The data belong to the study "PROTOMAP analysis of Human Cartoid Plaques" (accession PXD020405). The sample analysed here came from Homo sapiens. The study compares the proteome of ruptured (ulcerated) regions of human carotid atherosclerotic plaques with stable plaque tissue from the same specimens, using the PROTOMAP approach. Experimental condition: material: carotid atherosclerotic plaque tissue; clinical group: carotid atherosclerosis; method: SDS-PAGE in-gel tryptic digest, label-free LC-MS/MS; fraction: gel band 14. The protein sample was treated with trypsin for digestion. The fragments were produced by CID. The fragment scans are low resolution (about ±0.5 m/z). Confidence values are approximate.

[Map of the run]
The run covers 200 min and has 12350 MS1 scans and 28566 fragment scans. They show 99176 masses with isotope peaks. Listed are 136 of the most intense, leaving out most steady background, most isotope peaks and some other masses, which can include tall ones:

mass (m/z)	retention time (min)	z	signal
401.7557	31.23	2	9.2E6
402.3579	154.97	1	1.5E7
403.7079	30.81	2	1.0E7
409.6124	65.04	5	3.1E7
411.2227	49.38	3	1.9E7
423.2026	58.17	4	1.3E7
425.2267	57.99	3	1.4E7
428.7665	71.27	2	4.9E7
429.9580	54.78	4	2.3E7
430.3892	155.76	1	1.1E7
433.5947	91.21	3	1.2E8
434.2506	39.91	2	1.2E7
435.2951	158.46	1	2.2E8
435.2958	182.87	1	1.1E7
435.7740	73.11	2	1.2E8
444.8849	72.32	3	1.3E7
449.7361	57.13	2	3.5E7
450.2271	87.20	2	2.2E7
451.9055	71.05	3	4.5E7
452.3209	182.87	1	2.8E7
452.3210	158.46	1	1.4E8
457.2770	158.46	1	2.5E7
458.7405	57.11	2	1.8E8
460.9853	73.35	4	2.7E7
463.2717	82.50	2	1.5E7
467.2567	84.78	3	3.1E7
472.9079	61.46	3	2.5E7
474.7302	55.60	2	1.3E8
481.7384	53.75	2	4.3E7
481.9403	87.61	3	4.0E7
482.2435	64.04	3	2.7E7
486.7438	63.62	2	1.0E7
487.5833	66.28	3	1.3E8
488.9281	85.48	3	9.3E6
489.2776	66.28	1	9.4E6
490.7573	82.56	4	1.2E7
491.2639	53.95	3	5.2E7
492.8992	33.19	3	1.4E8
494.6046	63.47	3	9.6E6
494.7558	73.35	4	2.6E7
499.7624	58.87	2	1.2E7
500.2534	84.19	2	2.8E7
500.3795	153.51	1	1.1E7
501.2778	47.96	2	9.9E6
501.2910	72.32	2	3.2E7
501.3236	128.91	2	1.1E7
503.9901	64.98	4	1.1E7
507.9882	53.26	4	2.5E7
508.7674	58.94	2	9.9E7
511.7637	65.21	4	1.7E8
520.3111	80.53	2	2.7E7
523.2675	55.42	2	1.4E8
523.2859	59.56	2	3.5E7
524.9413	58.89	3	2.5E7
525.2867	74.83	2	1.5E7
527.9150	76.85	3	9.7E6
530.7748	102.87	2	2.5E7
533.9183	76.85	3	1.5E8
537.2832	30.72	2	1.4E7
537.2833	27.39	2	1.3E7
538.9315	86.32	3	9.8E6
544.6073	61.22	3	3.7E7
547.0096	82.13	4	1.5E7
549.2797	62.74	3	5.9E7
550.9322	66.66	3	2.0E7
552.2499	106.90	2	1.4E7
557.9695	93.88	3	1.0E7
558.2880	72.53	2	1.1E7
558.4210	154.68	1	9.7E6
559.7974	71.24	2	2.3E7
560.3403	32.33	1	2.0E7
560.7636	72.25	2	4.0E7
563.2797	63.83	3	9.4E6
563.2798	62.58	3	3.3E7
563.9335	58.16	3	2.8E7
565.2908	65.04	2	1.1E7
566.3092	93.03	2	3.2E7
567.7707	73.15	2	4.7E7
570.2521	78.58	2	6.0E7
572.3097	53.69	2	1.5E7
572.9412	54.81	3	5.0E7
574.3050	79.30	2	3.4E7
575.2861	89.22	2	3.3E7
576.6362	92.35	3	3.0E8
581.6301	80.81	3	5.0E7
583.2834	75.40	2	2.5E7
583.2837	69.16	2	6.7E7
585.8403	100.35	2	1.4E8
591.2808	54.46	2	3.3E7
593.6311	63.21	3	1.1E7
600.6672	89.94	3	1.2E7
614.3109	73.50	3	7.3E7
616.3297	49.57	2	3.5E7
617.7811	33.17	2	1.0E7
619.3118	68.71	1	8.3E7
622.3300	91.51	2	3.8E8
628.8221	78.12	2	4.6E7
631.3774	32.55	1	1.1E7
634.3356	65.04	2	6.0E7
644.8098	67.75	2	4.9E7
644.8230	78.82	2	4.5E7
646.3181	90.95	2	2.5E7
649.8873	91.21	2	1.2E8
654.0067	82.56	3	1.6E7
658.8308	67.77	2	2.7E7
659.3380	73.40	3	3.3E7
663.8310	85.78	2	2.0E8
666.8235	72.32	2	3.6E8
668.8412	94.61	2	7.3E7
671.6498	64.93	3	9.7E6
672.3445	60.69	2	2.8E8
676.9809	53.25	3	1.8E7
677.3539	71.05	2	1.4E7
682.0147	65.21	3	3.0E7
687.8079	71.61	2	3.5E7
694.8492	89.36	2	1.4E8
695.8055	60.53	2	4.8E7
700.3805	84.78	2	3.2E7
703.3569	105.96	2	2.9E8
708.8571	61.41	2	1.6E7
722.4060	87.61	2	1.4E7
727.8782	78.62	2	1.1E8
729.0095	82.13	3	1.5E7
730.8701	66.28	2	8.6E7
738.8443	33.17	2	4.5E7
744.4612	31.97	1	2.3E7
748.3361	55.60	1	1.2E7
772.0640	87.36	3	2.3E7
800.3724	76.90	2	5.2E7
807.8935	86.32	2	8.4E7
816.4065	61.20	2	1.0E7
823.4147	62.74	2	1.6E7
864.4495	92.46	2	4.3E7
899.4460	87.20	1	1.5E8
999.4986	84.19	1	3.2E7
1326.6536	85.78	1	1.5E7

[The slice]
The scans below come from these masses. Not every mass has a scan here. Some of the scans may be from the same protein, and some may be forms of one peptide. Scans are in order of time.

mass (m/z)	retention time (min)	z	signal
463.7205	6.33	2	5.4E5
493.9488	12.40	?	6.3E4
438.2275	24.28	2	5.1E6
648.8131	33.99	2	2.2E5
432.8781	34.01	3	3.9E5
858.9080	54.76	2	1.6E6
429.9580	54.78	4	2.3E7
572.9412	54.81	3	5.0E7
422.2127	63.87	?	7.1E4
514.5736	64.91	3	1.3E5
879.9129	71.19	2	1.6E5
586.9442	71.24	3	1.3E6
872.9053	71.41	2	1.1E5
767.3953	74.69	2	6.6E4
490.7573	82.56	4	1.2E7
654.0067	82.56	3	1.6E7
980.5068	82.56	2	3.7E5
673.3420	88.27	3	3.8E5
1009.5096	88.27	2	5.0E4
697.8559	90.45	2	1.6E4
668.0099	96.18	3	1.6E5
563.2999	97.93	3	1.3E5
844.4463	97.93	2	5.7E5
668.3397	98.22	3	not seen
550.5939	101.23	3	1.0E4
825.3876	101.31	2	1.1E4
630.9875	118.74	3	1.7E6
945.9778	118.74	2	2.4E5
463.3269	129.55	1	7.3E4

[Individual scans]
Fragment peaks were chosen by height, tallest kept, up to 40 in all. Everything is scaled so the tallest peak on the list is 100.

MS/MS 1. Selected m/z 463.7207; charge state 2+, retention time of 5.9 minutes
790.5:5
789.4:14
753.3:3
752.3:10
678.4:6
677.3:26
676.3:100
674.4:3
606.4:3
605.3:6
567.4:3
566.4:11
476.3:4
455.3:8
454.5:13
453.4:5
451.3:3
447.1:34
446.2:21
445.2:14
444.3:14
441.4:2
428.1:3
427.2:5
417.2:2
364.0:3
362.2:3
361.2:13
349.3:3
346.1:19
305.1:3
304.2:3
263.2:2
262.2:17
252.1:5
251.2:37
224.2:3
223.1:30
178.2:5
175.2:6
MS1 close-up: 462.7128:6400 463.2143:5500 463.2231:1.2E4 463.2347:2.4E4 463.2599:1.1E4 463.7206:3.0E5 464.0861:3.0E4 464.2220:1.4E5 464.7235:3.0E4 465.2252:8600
Top hit: HIAEDADR
ID confidence: very strong
Source protein: Tropomyosin alpha-1 chain (TPM1, P09493)
Peak assignments: 175.2 y1+, 223.1 a2+, 251.2 b2+, 304.2 b3-H2O+, 361.2 y3+, 362.2 y3+ iso1, 451.3 b4+, 476.3 y4+, 566.4 b5+, 567.4 b5+ iso1, 605.3 y5+, 606.4 y5+ iso1, 676.3 y6+, 677.3 y6+ iso1, 752.3 b7+, 753.3 b7+ iso1, 789.4 y7+, 790.5 y7+ iso1

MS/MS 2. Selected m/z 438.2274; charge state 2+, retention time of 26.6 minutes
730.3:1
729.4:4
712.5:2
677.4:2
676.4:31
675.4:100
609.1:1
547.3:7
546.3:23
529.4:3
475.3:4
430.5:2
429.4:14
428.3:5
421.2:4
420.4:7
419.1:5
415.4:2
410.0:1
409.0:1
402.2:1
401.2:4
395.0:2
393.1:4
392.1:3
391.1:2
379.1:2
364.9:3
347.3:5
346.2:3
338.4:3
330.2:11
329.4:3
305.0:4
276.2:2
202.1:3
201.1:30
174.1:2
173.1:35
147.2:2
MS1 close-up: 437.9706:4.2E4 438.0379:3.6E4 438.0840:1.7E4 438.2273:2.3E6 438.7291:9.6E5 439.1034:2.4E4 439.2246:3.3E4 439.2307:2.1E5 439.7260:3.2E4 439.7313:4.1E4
Top hit: SLEAQAEK
ID confidence: very strong
Source protein: Tropomyosin alpha-1 chain (TPM1, P09493) (or a close relative)
Peak assignments: 147.2 y1+, 173.1 a2+, 201.1 b2+, 276.2 y2+, 330.2 b3+, 338.4 y6++, 347.3 y3+, 401.2 b4+, 402.2 b4+ iso1, 429.4 precursor-H2O++, 475.3 y4+, 546.3 y5+, 547.3 y5+ iso1, 675.4 y6+, 676.4 y6+ iso1, 729.4 b7+, 730.3 b7+ iso1

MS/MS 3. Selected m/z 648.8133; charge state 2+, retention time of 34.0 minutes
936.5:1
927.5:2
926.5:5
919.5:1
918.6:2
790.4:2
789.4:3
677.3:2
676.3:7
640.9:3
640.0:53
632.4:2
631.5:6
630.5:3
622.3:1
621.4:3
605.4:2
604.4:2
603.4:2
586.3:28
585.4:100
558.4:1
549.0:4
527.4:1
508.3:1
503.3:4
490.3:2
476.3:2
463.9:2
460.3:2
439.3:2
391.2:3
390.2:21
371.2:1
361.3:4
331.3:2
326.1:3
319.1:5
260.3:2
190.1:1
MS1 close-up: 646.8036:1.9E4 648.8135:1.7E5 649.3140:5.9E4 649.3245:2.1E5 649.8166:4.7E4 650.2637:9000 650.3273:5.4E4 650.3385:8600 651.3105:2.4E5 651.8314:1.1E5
Relative to scan 1, this peptide measures about 370.19 Da heavier. Recurring here: scan 1's y3+, y4+, y6+ and y7+. Shifted by that mass: that scan's b2+ to 621.4 (b5+ here), b5+ to 936.5 (b8+ here).
Top hit: EAK[+42.0106]HIAEDADR
ID confidence: strong
Source protein: Tropomyosin alpha-1 chain (TPM1, P09493)
Peak assignments: 361.3 y3+, 476.3 y4+, 549.0 y9++, 603.4 b5-H2O+, 621.4 b5+, 622.3 b5+ iso1, 640.0 precursor-H2O++, 676.3 y6+, 677.3 y6+ iso1, 789.4 y7+, 790.4 y7+ iso1, 926.5 y8+, 927.5 y8+ iso1, 936.5 b8+

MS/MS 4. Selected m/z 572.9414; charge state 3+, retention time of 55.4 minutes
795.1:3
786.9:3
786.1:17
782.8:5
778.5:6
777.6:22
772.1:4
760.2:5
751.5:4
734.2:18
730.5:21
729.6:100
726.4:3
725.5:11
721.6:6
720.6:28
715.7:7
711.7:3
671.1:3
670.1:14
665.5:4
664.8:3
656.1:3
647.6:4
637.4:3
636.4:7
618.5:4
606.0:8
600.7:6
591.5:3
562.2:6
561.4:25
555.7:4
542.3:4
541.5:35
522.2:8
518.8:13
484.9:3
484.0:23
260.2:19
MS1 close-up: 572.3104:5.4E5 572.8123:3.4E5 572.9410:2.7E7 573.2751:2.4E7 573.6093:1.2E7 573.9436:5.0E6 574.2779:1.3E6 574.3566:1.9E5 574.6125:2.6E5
Top hit: YSQKEDRYEEEIK
ID confidence: very strong
Source protein: Tropomyosin alpha-1 chain (TPM1, P09493)
Peak assignments: 260.2 y2+, 484.0 y7++, 541.5 y8++, 606.0 y9++, 618.5 b5-H2O+, 636.4 b5+, 637.4 b5+ iso1, 647.6 y5+, 670.1 y10++, 720.6 b11-H2O++, 729.6 b11++, 734.2 y11++, 751.5 b6+, 786.1 b12++

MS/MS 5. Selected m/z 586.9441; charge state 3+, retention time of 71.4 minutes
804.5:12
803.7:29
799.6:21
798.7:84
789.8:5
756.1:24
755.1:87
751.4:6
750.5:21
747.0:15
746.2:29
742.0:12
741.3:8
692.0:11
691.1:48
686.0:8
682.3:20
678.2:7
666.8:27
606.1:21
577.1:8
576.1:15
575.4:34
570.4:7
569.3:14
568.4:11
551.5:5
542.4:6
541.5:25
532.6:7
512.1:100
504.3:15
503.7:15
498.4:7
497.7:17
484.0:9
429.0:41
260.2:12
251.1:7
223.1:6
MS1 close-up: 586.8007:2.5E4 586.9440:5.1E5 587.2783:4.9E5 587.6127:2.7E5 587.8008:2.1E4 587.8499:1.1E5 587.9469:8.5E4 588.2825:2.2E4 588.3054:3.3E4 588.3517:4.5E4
Against scan 4, this peptide measures about 42.01 Da heavier. Shared peaks include scan 4's y2+, y7++, y8++ and y9++. Shifted by that mass, divided by the ion's charge: that scan's b5+ to 678.2, b11++ to 750.5, y10++ to 691.1, y11++ to 755.1.
Top hit: YSQK[+42.0106]EDRYEEEIK
ID confidence: strong
Source protein: Tropomyosin alpha-1 chain (TPM1, P09493)
Peak assignments: 223.1 a2+, 251.1 b2+, 260.2 y2+, 484.0 y7++, 503.7 y11+++, 541.5 y8++, 606.1 y9++, 678.2 b5+, 686.0 b10++, 691.1 y10++, 741.3 b11-H2O++, 750.5 b11++, 755.1 y11++, 798.7 y12++

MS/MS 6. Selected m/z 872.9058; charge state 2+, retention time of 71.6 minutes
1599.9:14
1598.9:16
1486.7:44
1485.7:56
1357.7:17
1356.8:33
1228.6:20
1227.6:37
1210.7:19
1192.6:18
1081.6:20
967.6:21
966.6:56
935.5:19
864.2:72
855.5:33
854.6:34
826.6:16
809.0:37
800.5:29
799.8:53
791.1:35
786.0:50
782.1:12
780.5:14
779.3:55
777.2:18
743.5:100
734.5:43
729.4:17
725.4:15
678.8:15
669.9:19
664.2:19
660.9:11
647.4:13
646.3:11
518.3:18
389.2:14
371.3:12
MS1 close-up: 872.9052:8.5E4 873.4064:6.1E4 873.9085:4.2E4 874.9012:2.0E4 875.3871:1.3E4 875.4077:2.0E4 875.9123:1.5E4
Top hit: YS[+27.9949]QKEDRYEEEIK
ID confidence: weak
Other contenders: [+27.9949]-YSQKEDRYEEEIK [weak]
Source protein: Tropomyosin alpha-1 chain (TPM1, P09493)
Peak assignments (best match): 371.3 y3-H2O+, 389.2 y3+ or b3-H2O+, 518.3 y4+ or b4-NH3+, 646.3 b5-H2O+, 647.4 y5+ or b5-NH3+, 660.9 y10-H2O++, 664.2 b5+, 669.9 y10++ or b10-H2O++, 678.8 b10++, 743.5 b11++, 779.3 b6+, 780.5 b6+ iso1, 864.2 precursor-H2O++, 935.5 b7+, 966.6 y7+, 967.6 y7+ iso1, 1081.6 y8+, 1192.6 y9-H2O+, 1210.7 y9+, 1227.6 b9+, 1228.6 b9+ iso1, 1356.8 b10+, 1357.7 b10+ iso1, 1485.7 b11+, 1486.7 b11+ iso1, 1598.9 b12+, 1599.9 b12+ iso1

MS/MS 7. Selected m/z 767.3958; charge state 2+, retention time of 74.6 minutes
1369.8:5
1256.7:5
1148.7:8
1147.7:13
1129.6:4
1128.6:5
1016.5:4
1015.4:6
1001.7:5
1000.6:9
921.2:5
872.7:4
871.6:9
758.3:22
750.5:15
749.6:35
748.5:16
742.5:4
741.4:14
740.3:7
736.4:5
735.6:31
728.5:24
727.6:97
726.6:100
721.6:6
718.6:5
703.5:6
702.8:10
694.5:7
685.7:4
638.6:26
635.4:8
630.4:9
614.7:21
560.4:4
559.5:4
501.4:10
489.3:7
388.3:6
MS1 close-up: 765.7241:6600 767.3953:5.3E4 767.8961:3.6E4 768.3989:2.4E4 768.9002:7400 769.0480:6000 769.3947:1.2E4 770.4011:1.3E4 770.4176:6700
Top hit: EEKM[+15.9949]ELQEIQLK
ID confidence: weak
Other contenders: EEKM[+15.9949]EIQEIQLK [weak]
Source protein: Tropomyosin alpha-1 chain (TPM1, P09493) (or a close relative)
Peak assignments (best match): 388.3 y3+, 501.4 y4+, 630.4 y5+, 635.4 a5+, 638.6 y10++, 702.8 y11++, 741.4 y6-NH3+, 742.5 y6-NH3+ iso1, 871.6 y7+, 872.7 y7+ iso1, 1000.6 y8+, 1001.7 y8+ iso1, 1015.4 b8-H2O+, 1128.6 b9-H2O+, 1147.7 y9+, 1148.7 y9+ iso1, 1256.7 b10-H2O+, 1369.8 b11-H2O+

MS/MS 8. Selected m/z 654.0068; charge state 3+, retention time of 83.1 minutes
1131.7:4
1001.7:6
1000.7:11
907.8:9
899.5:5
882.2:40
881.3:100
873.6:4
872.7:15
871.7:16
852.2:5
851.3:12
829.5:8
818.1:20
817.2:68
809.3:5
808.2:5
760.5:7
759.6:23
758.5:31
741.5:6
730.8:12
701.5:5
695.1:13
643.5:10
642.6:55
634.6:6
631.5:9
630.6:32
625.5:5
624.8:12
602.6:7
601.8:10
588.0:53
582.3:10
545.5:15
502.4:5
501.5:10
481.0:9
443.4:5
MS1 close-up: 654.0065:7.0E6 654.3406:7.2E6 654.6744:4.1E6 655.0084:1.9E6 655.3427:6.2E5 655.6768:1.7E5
Top hit: AQKDEEKMEIQEIQLK
ID confidence: very strong
Source protein: Tropomyosin alpha-1 chain (TPM1, P09493)
Peak assignments: 443.4 b4+, 481.0 b8++, 501.5 y4+, 545.5 b9++, 588.0 y14+++, 601.8 b10++, 630.6 y5+, 631.5 y5+ iso1, 695.1 y11++, 701.5 b6+, 730.8 b12++, 741.5 y6-NH3+, 758.5 y6+, 808.2 y13-H2O++, 817.2 y13++, 829.5 b7+, 851.3 b14++, 871.7 y7+, 881.3 y14++, 907.8 b15++, 1000.7 y8+, 1001.7 y8+ iso1, 1131.7 y9+

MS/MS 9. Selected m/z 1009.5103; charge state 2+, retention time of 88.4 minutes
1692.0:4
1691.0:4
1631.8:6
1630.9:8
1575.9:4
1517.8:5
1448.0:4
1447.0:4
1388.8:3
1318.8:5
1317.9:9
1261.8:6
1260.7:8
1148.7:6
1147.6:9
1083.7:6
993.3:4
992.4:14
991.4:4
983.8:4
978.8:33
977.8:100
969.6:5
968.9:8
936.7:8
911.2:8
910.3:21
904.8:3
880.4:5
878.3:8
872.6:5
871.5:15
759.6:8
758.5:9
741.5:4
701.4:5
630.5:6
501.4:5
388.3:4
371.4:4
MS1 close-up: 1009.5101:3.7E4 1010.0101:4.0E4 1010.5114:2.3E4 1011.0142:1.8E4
Compared with scan 8, this peptide measures about 58.01 Da heavier. The peaks in common include scan 8's b6+, y4+, y5+ and y6+. Moved by the same mass, divided by the ion's charge: that scan's b15++ to 936.7, y14++ to 910.3.
Top hit: AQKDEEK[+42.0106]M[+15.9949]EIQEIQLK
ID confidence: strong
Source protein: Tropomyosin alpha-1 chain (TPM1, P09493)
Peak assignments: 371.4 y3-NH3+, 388.3 y3+, 501.4 y4+, 630.5 y5+, 701.4 b6+, 741.5 y6-NH3+, 758.5 y6+, 871.5 b7+, 872.6 b7+ iso1, 910.3 y14++, 936.7 b15++, 983.8 y8-NH3+, 1147.6 b9+ or y9+, 1260.7 b10+, 1261.8 b10+ iso1, 1317.9 y10+, 1318.8 y10+ iso1, 1388.8 b11+, 1447.0 y11+, 1448.0 y11+ iso1, 1517.8 b12+, 1575.9 y12+, 1630.9 b13+, 1631.8 b13+ iso1, 1691.0 y13+, 1692.0 y13+ iso1

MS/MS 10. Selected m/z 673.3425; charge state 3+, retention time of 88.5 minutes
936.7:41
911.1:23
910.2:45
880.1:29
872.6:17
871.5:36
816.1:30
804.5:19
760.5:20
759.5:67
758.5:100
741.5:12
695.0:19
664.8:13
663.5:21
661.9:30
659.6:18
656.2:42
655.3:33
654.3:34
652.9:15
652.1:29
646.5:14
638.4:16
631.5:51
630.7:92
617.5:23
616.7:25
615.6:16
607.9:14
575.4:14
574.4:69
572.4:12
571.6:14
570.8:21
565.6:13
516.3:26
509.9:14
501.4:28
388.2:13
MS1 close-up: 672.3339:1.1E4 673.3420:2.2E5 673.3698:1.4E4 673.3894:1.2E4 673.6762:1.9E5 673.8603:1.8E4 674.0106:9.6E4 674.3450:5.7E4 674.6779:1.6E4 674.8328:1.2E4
Same neutral mass as scan 9, in a different charge state and at about the same time. The peaks in common include that scan's b15++, y3+, y4+, y6+ and y14++.
Top hit: AQKDEEK[+42.0106]M[+15.9949]EIQEIQLK
ID confidence: weak
Other contenders: AQK[+42.0106]DEEKM[+15.9949]EIQEIQLK [very weak]
Source protein: Tropomyosin alpha-1 chain (TPM1, P09493)
Peak assignments (best match): 388.2 y3+, 501.4 y4+, 509.9 b8++, 574.4 b9++ or y9++, 630.7 b10++, 659.6 y10++, 695.0 b11++, 741.5 y6-NH3+, 758.5 y6+, 816.1 b13++, 871.5 b7+ or y7+, 880.1 b14++, 910.2 y14++, 936.7 b15++

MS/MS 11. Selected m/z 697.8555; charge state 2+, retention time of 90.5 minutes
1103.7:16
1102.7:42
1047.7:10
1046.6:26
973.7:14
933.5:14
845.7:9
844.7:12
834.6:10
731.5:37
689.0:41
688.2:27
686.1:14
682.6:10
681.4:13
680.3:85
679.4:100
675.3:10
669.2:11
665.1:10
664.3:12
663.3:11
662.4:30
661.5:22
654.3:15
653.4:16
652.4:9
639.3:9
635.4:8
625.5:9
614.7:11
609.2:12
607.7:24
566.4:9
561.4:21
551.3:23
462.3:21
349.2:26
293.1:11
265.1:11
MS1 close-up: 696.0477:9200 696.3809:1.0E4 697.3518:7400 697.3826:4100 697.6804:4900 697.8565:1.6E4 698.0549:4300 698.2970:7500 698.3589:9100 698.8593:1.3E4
Top hit: YEEEIK[+42.0106]VLSDK
ID confidence: strong
Source protein: Tropomyosin alpha-1 chain (TPM1, P09493)
Peak assignments: 265.1 a2+, 293.1 b2+, 349.2 y3+, 462.3 y4+, 551.3 b4+, 561.4 y5+, 664.3 b5+, 689.0 precursor-H2O++, 731.5 y6+, 834.6 b6+, 844.7 y7+, 933.5 b7+, 973.7 y8+, 1046.6 b8+, 1047.7 b8+ iso1, 1102.7 y9+, 1103.7 y9+ iso1

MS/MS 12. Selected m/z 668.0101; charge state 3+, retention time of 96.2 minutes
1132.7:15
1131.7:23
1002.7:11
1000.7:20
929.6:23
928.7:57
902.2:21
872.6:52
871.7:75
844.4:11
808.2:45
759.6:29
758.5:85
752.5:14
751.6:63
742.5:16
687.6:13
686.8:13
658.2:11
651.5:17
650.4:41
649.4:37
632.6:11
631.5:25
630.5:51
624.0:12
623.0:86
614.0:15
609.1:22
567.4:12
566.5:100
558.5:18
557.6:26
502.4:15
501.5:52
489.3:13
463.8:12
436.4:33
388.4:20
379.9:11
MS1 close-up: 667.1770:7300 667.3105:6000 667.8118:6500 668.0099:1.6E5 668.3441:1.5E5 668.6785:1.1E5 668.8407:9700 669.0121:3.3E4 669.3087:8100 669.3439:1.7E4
Against scan 9, the neutral mass is about 16.00 Da lighter. The peaks in common include that scan's y3+, y4+, y5+ and y6+. Shifted by that mass, divided by the ion's charge: that scan's b15++ to 928.7, y14++ to 902.2.
Top hit: AQKDEEK[+42.0106]MEIQEIQLK
ID confidence: moderate
Other contenders: AQK[+42.0106]DEEKMEIQEIQLK [very weak]
Source protein: Tropomyosin alpha-1 chain (TPM1, P09493)
Peak assignments (best match): 379.9 y6++, 388.4 y3+, 436.4 b7++ or y7++, 501.5 y4+, 502.4 y4+ iso1, 557.6 y9-H2O++ or b9-H2O++, 566.5 b9++ or y9++, 623.0 b10++, 630.5 y5+, 631.5 y5+ iso1, 686.8 b11++, 742.5 b12-H2O++, 751.6 b12++, 758.5 y6+, 759.6 y6+ iso1, 808.2 b13++, 871.7 y7+, 872.6 y7+ iso1, 902.2 y14++, 928.7 b15++, 1000.7 y8+, 1002.7 b8+, 1131.7 y9+ or b9+

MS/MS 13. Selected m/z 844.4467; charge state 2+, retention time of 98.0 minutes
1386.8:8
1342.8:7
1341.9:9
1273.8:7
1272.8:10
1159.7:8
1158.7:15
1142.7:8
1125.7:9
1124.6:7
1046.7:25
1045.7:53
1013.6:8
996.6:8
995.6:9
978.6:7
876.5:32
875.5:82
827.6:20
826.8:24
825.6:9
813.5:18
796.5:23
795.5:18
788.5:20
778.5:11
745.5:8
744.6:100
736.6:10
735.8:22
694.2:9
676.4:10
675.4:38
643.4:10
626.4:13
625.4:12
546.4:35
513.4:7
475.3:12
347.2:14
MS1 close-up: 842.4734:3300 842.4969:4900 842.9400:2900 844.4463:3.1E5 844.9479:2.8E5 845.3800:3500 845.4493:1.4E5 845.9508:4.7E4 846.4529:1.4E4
Against scan 2, this peptide measures about 812.44 Da heavier. Recurring here: that scan's y3+, y4+, y5+ and y6+. Moved by the same mass, divided by the ion's charge: that scan's b2+ to 1013.6 (b9+ here), b3+ to 1142.7 (b10+ here), y6++ to 744.6 (y13++ here).
Top hit: TVTNNLK[+42.0106]SLEAQAEK
ID confidence: strong
Source protein: Tropomyosin alpha-1 chain (TPM1, P09493)
Peak assignments: 347.2 y3+, 475.3 y4+, 513.4 b5-NH3+, 546.4 y5+, 625.4 b6-H2O+, 626.4 b6-NH3+, 643.4 b6+, 675.4 y6+, 676.4 y6+ iso1, 694.2 y12++, 744.6 y13++, 788.5 y7+, 795.5 b7-H2O+, 796.5 b7-NH3+, 813.5 b7+, 875.5 y8+, 876.5 y8+ iso1, 995.6 b9-H2O+, 1013.6 b9+, 1045.7 y9+, 1046.7 y9+ iso1, 1124.6 b10-H2O+, 1125.7 b10-NH3+, 1142.7 b10+, 1158.7 y10+, 1159.7 y10+ iso1, 1272.8 y11+, 1273.8 y11+ iso1, 1341.9 b12+, 1342.8 b12+ iso1, 1386.8 y12+

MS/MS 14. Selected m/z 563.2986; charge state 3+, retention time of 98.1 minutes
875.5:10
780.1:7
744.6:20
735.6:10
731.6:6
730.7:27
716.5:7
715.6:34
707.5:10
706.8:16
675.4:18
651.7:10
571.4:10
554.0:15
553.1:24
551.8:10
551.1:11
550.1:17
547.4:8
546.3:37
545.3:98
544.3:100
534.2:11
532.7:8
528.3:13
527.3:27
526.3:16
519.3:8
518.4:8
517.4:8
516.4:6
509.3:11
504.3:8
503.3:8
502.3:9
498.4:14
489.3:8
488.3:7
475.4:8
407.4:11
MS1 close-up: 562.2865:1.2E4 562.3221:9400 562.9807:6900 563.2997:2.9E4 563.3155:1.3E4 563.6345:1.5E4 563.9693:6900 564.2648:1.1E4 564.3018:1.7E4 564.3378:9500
Top hit: no reliable match

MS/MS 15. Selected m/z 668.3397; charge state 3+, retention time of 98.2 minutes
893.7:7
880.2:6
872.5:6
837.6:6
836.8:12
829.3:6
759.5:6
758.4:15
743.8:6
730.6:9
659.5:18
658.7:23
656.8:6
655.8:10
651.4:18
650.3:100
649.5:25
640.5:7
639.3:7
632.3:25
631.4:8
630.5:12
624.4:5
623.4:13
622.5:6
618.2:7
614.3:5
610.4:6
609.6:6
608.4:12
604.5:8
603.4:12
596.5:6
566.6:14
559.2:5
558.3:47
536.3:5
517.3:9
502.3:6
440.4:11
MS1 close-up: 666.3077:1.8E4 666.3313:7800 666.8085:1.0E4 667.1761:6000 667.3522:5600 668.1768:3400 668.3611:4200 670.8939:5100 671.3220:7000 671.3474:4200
Top hit: DEEKMELQEIQLK[+42.0106]EAK
ID confidence: weak
Other contenders: DEEKMEIQEIQLK[+42.0106]EAK [weak]
Source protein: Tropomyosin alpha-1 chain (TPM1, P09493) (or a close relative)
Peak assignments (best match): 517.3 y4+, 566.6 b9++, 623.4 b10++, 630.5 y5+, 758.4 y6+, 759.5 y6+ iso1, 880.2 y14++

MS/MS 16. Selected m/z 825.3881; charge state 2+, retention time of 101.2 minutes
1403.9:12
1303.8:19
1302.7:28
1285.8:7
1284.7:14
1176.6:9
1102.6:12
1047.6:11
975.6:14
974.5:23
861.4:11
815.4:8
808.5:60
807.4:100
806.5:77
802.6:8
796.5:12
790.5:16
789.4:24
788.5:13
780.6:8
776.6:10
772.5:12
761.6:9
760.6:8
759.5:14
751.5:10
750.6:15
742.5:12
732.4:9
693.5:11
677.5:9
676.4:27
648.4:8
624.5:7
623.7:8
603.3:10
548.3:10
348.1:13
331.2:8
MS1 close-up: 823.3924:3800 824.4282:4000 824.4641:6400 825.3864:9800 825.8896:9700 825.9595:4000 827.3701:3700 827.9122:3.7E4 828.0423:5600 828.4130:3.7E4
Top hit: C[+57.0215]AELEEELKTVTNN
ID confidence: very strong
Source protein: Tropomyosin alpha-1 chain (TPM1, P09493)
Peak assignments: 331.2 y3-NH3+, 348.1 y3+, 548.3 y5+, 603.3 b5+, 676.4 y6+, 677.5 y6+ iso1, 732.4 b6+, 759.5 b13++, 772.5 y7-NH3+, 789.4 y7+, 790.5 y7+ iso1, 861.4 b7+, 974.5 b8+, 975.6 b8+ iso1, 1047.6 y9+, 1102.6 b9+, 1176.6 y10+, 1284.7 b11-H2O+, 1302.7 b11+, 1303.8 b11+ iso1, 1403.9 b12+

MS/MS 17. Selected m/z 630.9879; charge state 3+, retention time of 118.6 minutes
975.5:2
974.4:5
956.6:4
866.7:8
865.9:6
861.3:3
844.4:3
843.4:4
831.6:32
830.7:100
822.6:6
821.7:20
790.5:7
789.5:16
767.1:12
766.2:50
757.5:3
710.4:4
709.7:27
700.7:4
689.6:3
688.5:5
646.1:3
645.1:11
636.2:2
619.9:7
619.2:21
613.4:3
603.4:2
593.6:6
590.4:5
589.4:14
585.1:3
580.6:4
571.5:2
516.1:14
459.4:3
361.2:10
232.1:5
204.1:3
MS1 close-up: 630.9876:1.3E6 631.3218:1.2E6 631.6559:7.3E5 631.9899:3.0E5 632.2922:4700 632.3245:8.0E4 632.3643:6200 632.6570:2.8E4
Compared with scan 16, the neutral mass is about 241.18 Da heavier. The peaks in common include scan 16's b5+, b7+ and b8+. Moved by the same mass: scan 16's y3+ to 589.4 (y5+ here), y5+ to 789.5 (y7+ here).
Top hit: C[+57.0215]AELEEELKTVTNNLK
ID confidence: very strong
Source protein: Tropomyosin alpha-1 chain (TPM1, P09493)
Peak assignments: 204.1 a2+, 232.1 b2+, 361.2 b3+, 459.4 y8++, 516.1 y9++, 580.6 y10++, 589.4 y5+, 590.4 y5+ iso1, 603.4 b5+, 645.1 y11++, 688.5 y6+, 709.7 y12++, 766.2 y13++, 789.5 y7+, 790.5 y7+ iso1, 821.7 y14-H2O++, 830.7 y14++, 843.4 b7-H2O+, 861.3 b7+, 865.9 y15++, 974.4 b8+, 975.5 b8+ iso1

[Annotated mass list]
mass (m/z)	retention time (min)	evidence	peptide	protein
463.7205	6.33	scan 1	HIAEDADR	TPM1
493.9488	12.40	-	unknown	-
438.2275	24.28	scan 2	SLEAQAEK	TPM1 (or a close relative)
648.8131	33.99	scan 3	EAK[+42.0106]HIAEDADR	TPM1
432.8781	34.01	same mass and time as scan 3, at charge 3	EAK[+42.0106]HIAEDADR	TPM1
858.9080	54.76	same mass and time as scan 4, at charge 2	YSQKEDRYEEEIK	TPM1
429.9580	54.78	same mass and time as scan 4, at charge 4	YSQKEDRYEEEIK	TPM1
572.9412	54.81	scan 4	YSQKEDRYEEEIK	TPM1
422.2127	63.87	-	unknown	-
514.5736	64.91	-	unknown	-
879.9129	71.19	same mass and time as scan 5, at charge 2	YSQK[+42.0106]EDRYEEEIK	TPM1
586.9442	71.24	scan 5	YSQK[+42.0106]EDRYEEEIK	TPM1
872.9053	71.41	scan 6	YS[+27.9949]QKEDRYEEEIK (site uncertain)	TPM1
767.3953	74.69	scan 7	EEKM[+15.9949]ELQEIQLK (I or L uncertain)	TPM1 (or a close relative)
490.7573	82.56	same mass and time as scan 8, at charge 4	AQKDEEKMEIQEIQLK	TPM1
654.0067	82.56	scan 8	AQKDEEKMEIQEIQLK	TPM1
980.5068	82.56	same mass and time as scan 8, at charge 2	AQKDEEKMEIQEIQLK	TPM1
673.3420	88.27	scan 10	AQKDEEK[+42.0106]M[+15.9949]EIQEIQLK (site uncertain)	TPM1
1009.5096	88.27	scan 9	AQKDEEK[+42.0106]M[+15.9949]EIQEIQLK	TPM1
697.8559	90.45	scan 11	YEEEIK[+42.0106]VLSDK	TPM1
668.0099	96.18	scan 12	AQKDEEK[+42.0106]MEIQEIQLK (site uncertain)	TPM1
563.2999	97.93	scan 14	unknown	-
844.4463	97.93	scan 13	TVTNNLK[+42.0106]SLEAQAEK	TPM1
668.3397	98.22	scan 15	DEEKMELQEIQLK[+42.0106]EAK (I or L uncertain)	TPM1 (or a close relative)
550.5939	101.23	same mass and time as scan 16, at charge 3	C[+57.0215]AELEEELKTVTNN	TPM1
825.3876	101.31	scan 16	C[+57.0215]AELEEELKTVTNN	TPM1
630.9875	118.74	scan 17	C[+57.0215]AELEEELKTVTNNLK	TPM1
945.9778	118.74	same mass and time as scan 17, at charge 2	C[+57.0215]AELEEELKTVTNNLK	TPM1
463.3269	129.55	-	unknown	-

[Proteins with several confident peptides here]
- Scans 1, 2, 3, 4, 5, 6, 7, 8, 9, 10, 11, 12, 13, 15, 16 and 17: 11 peptides of Tropomyosin alpha-1 chain (TPM1, P09493). These scans cover residues 134-160 and 190-231 of its 284 residues. 3 of the peptides could also come from a close relative.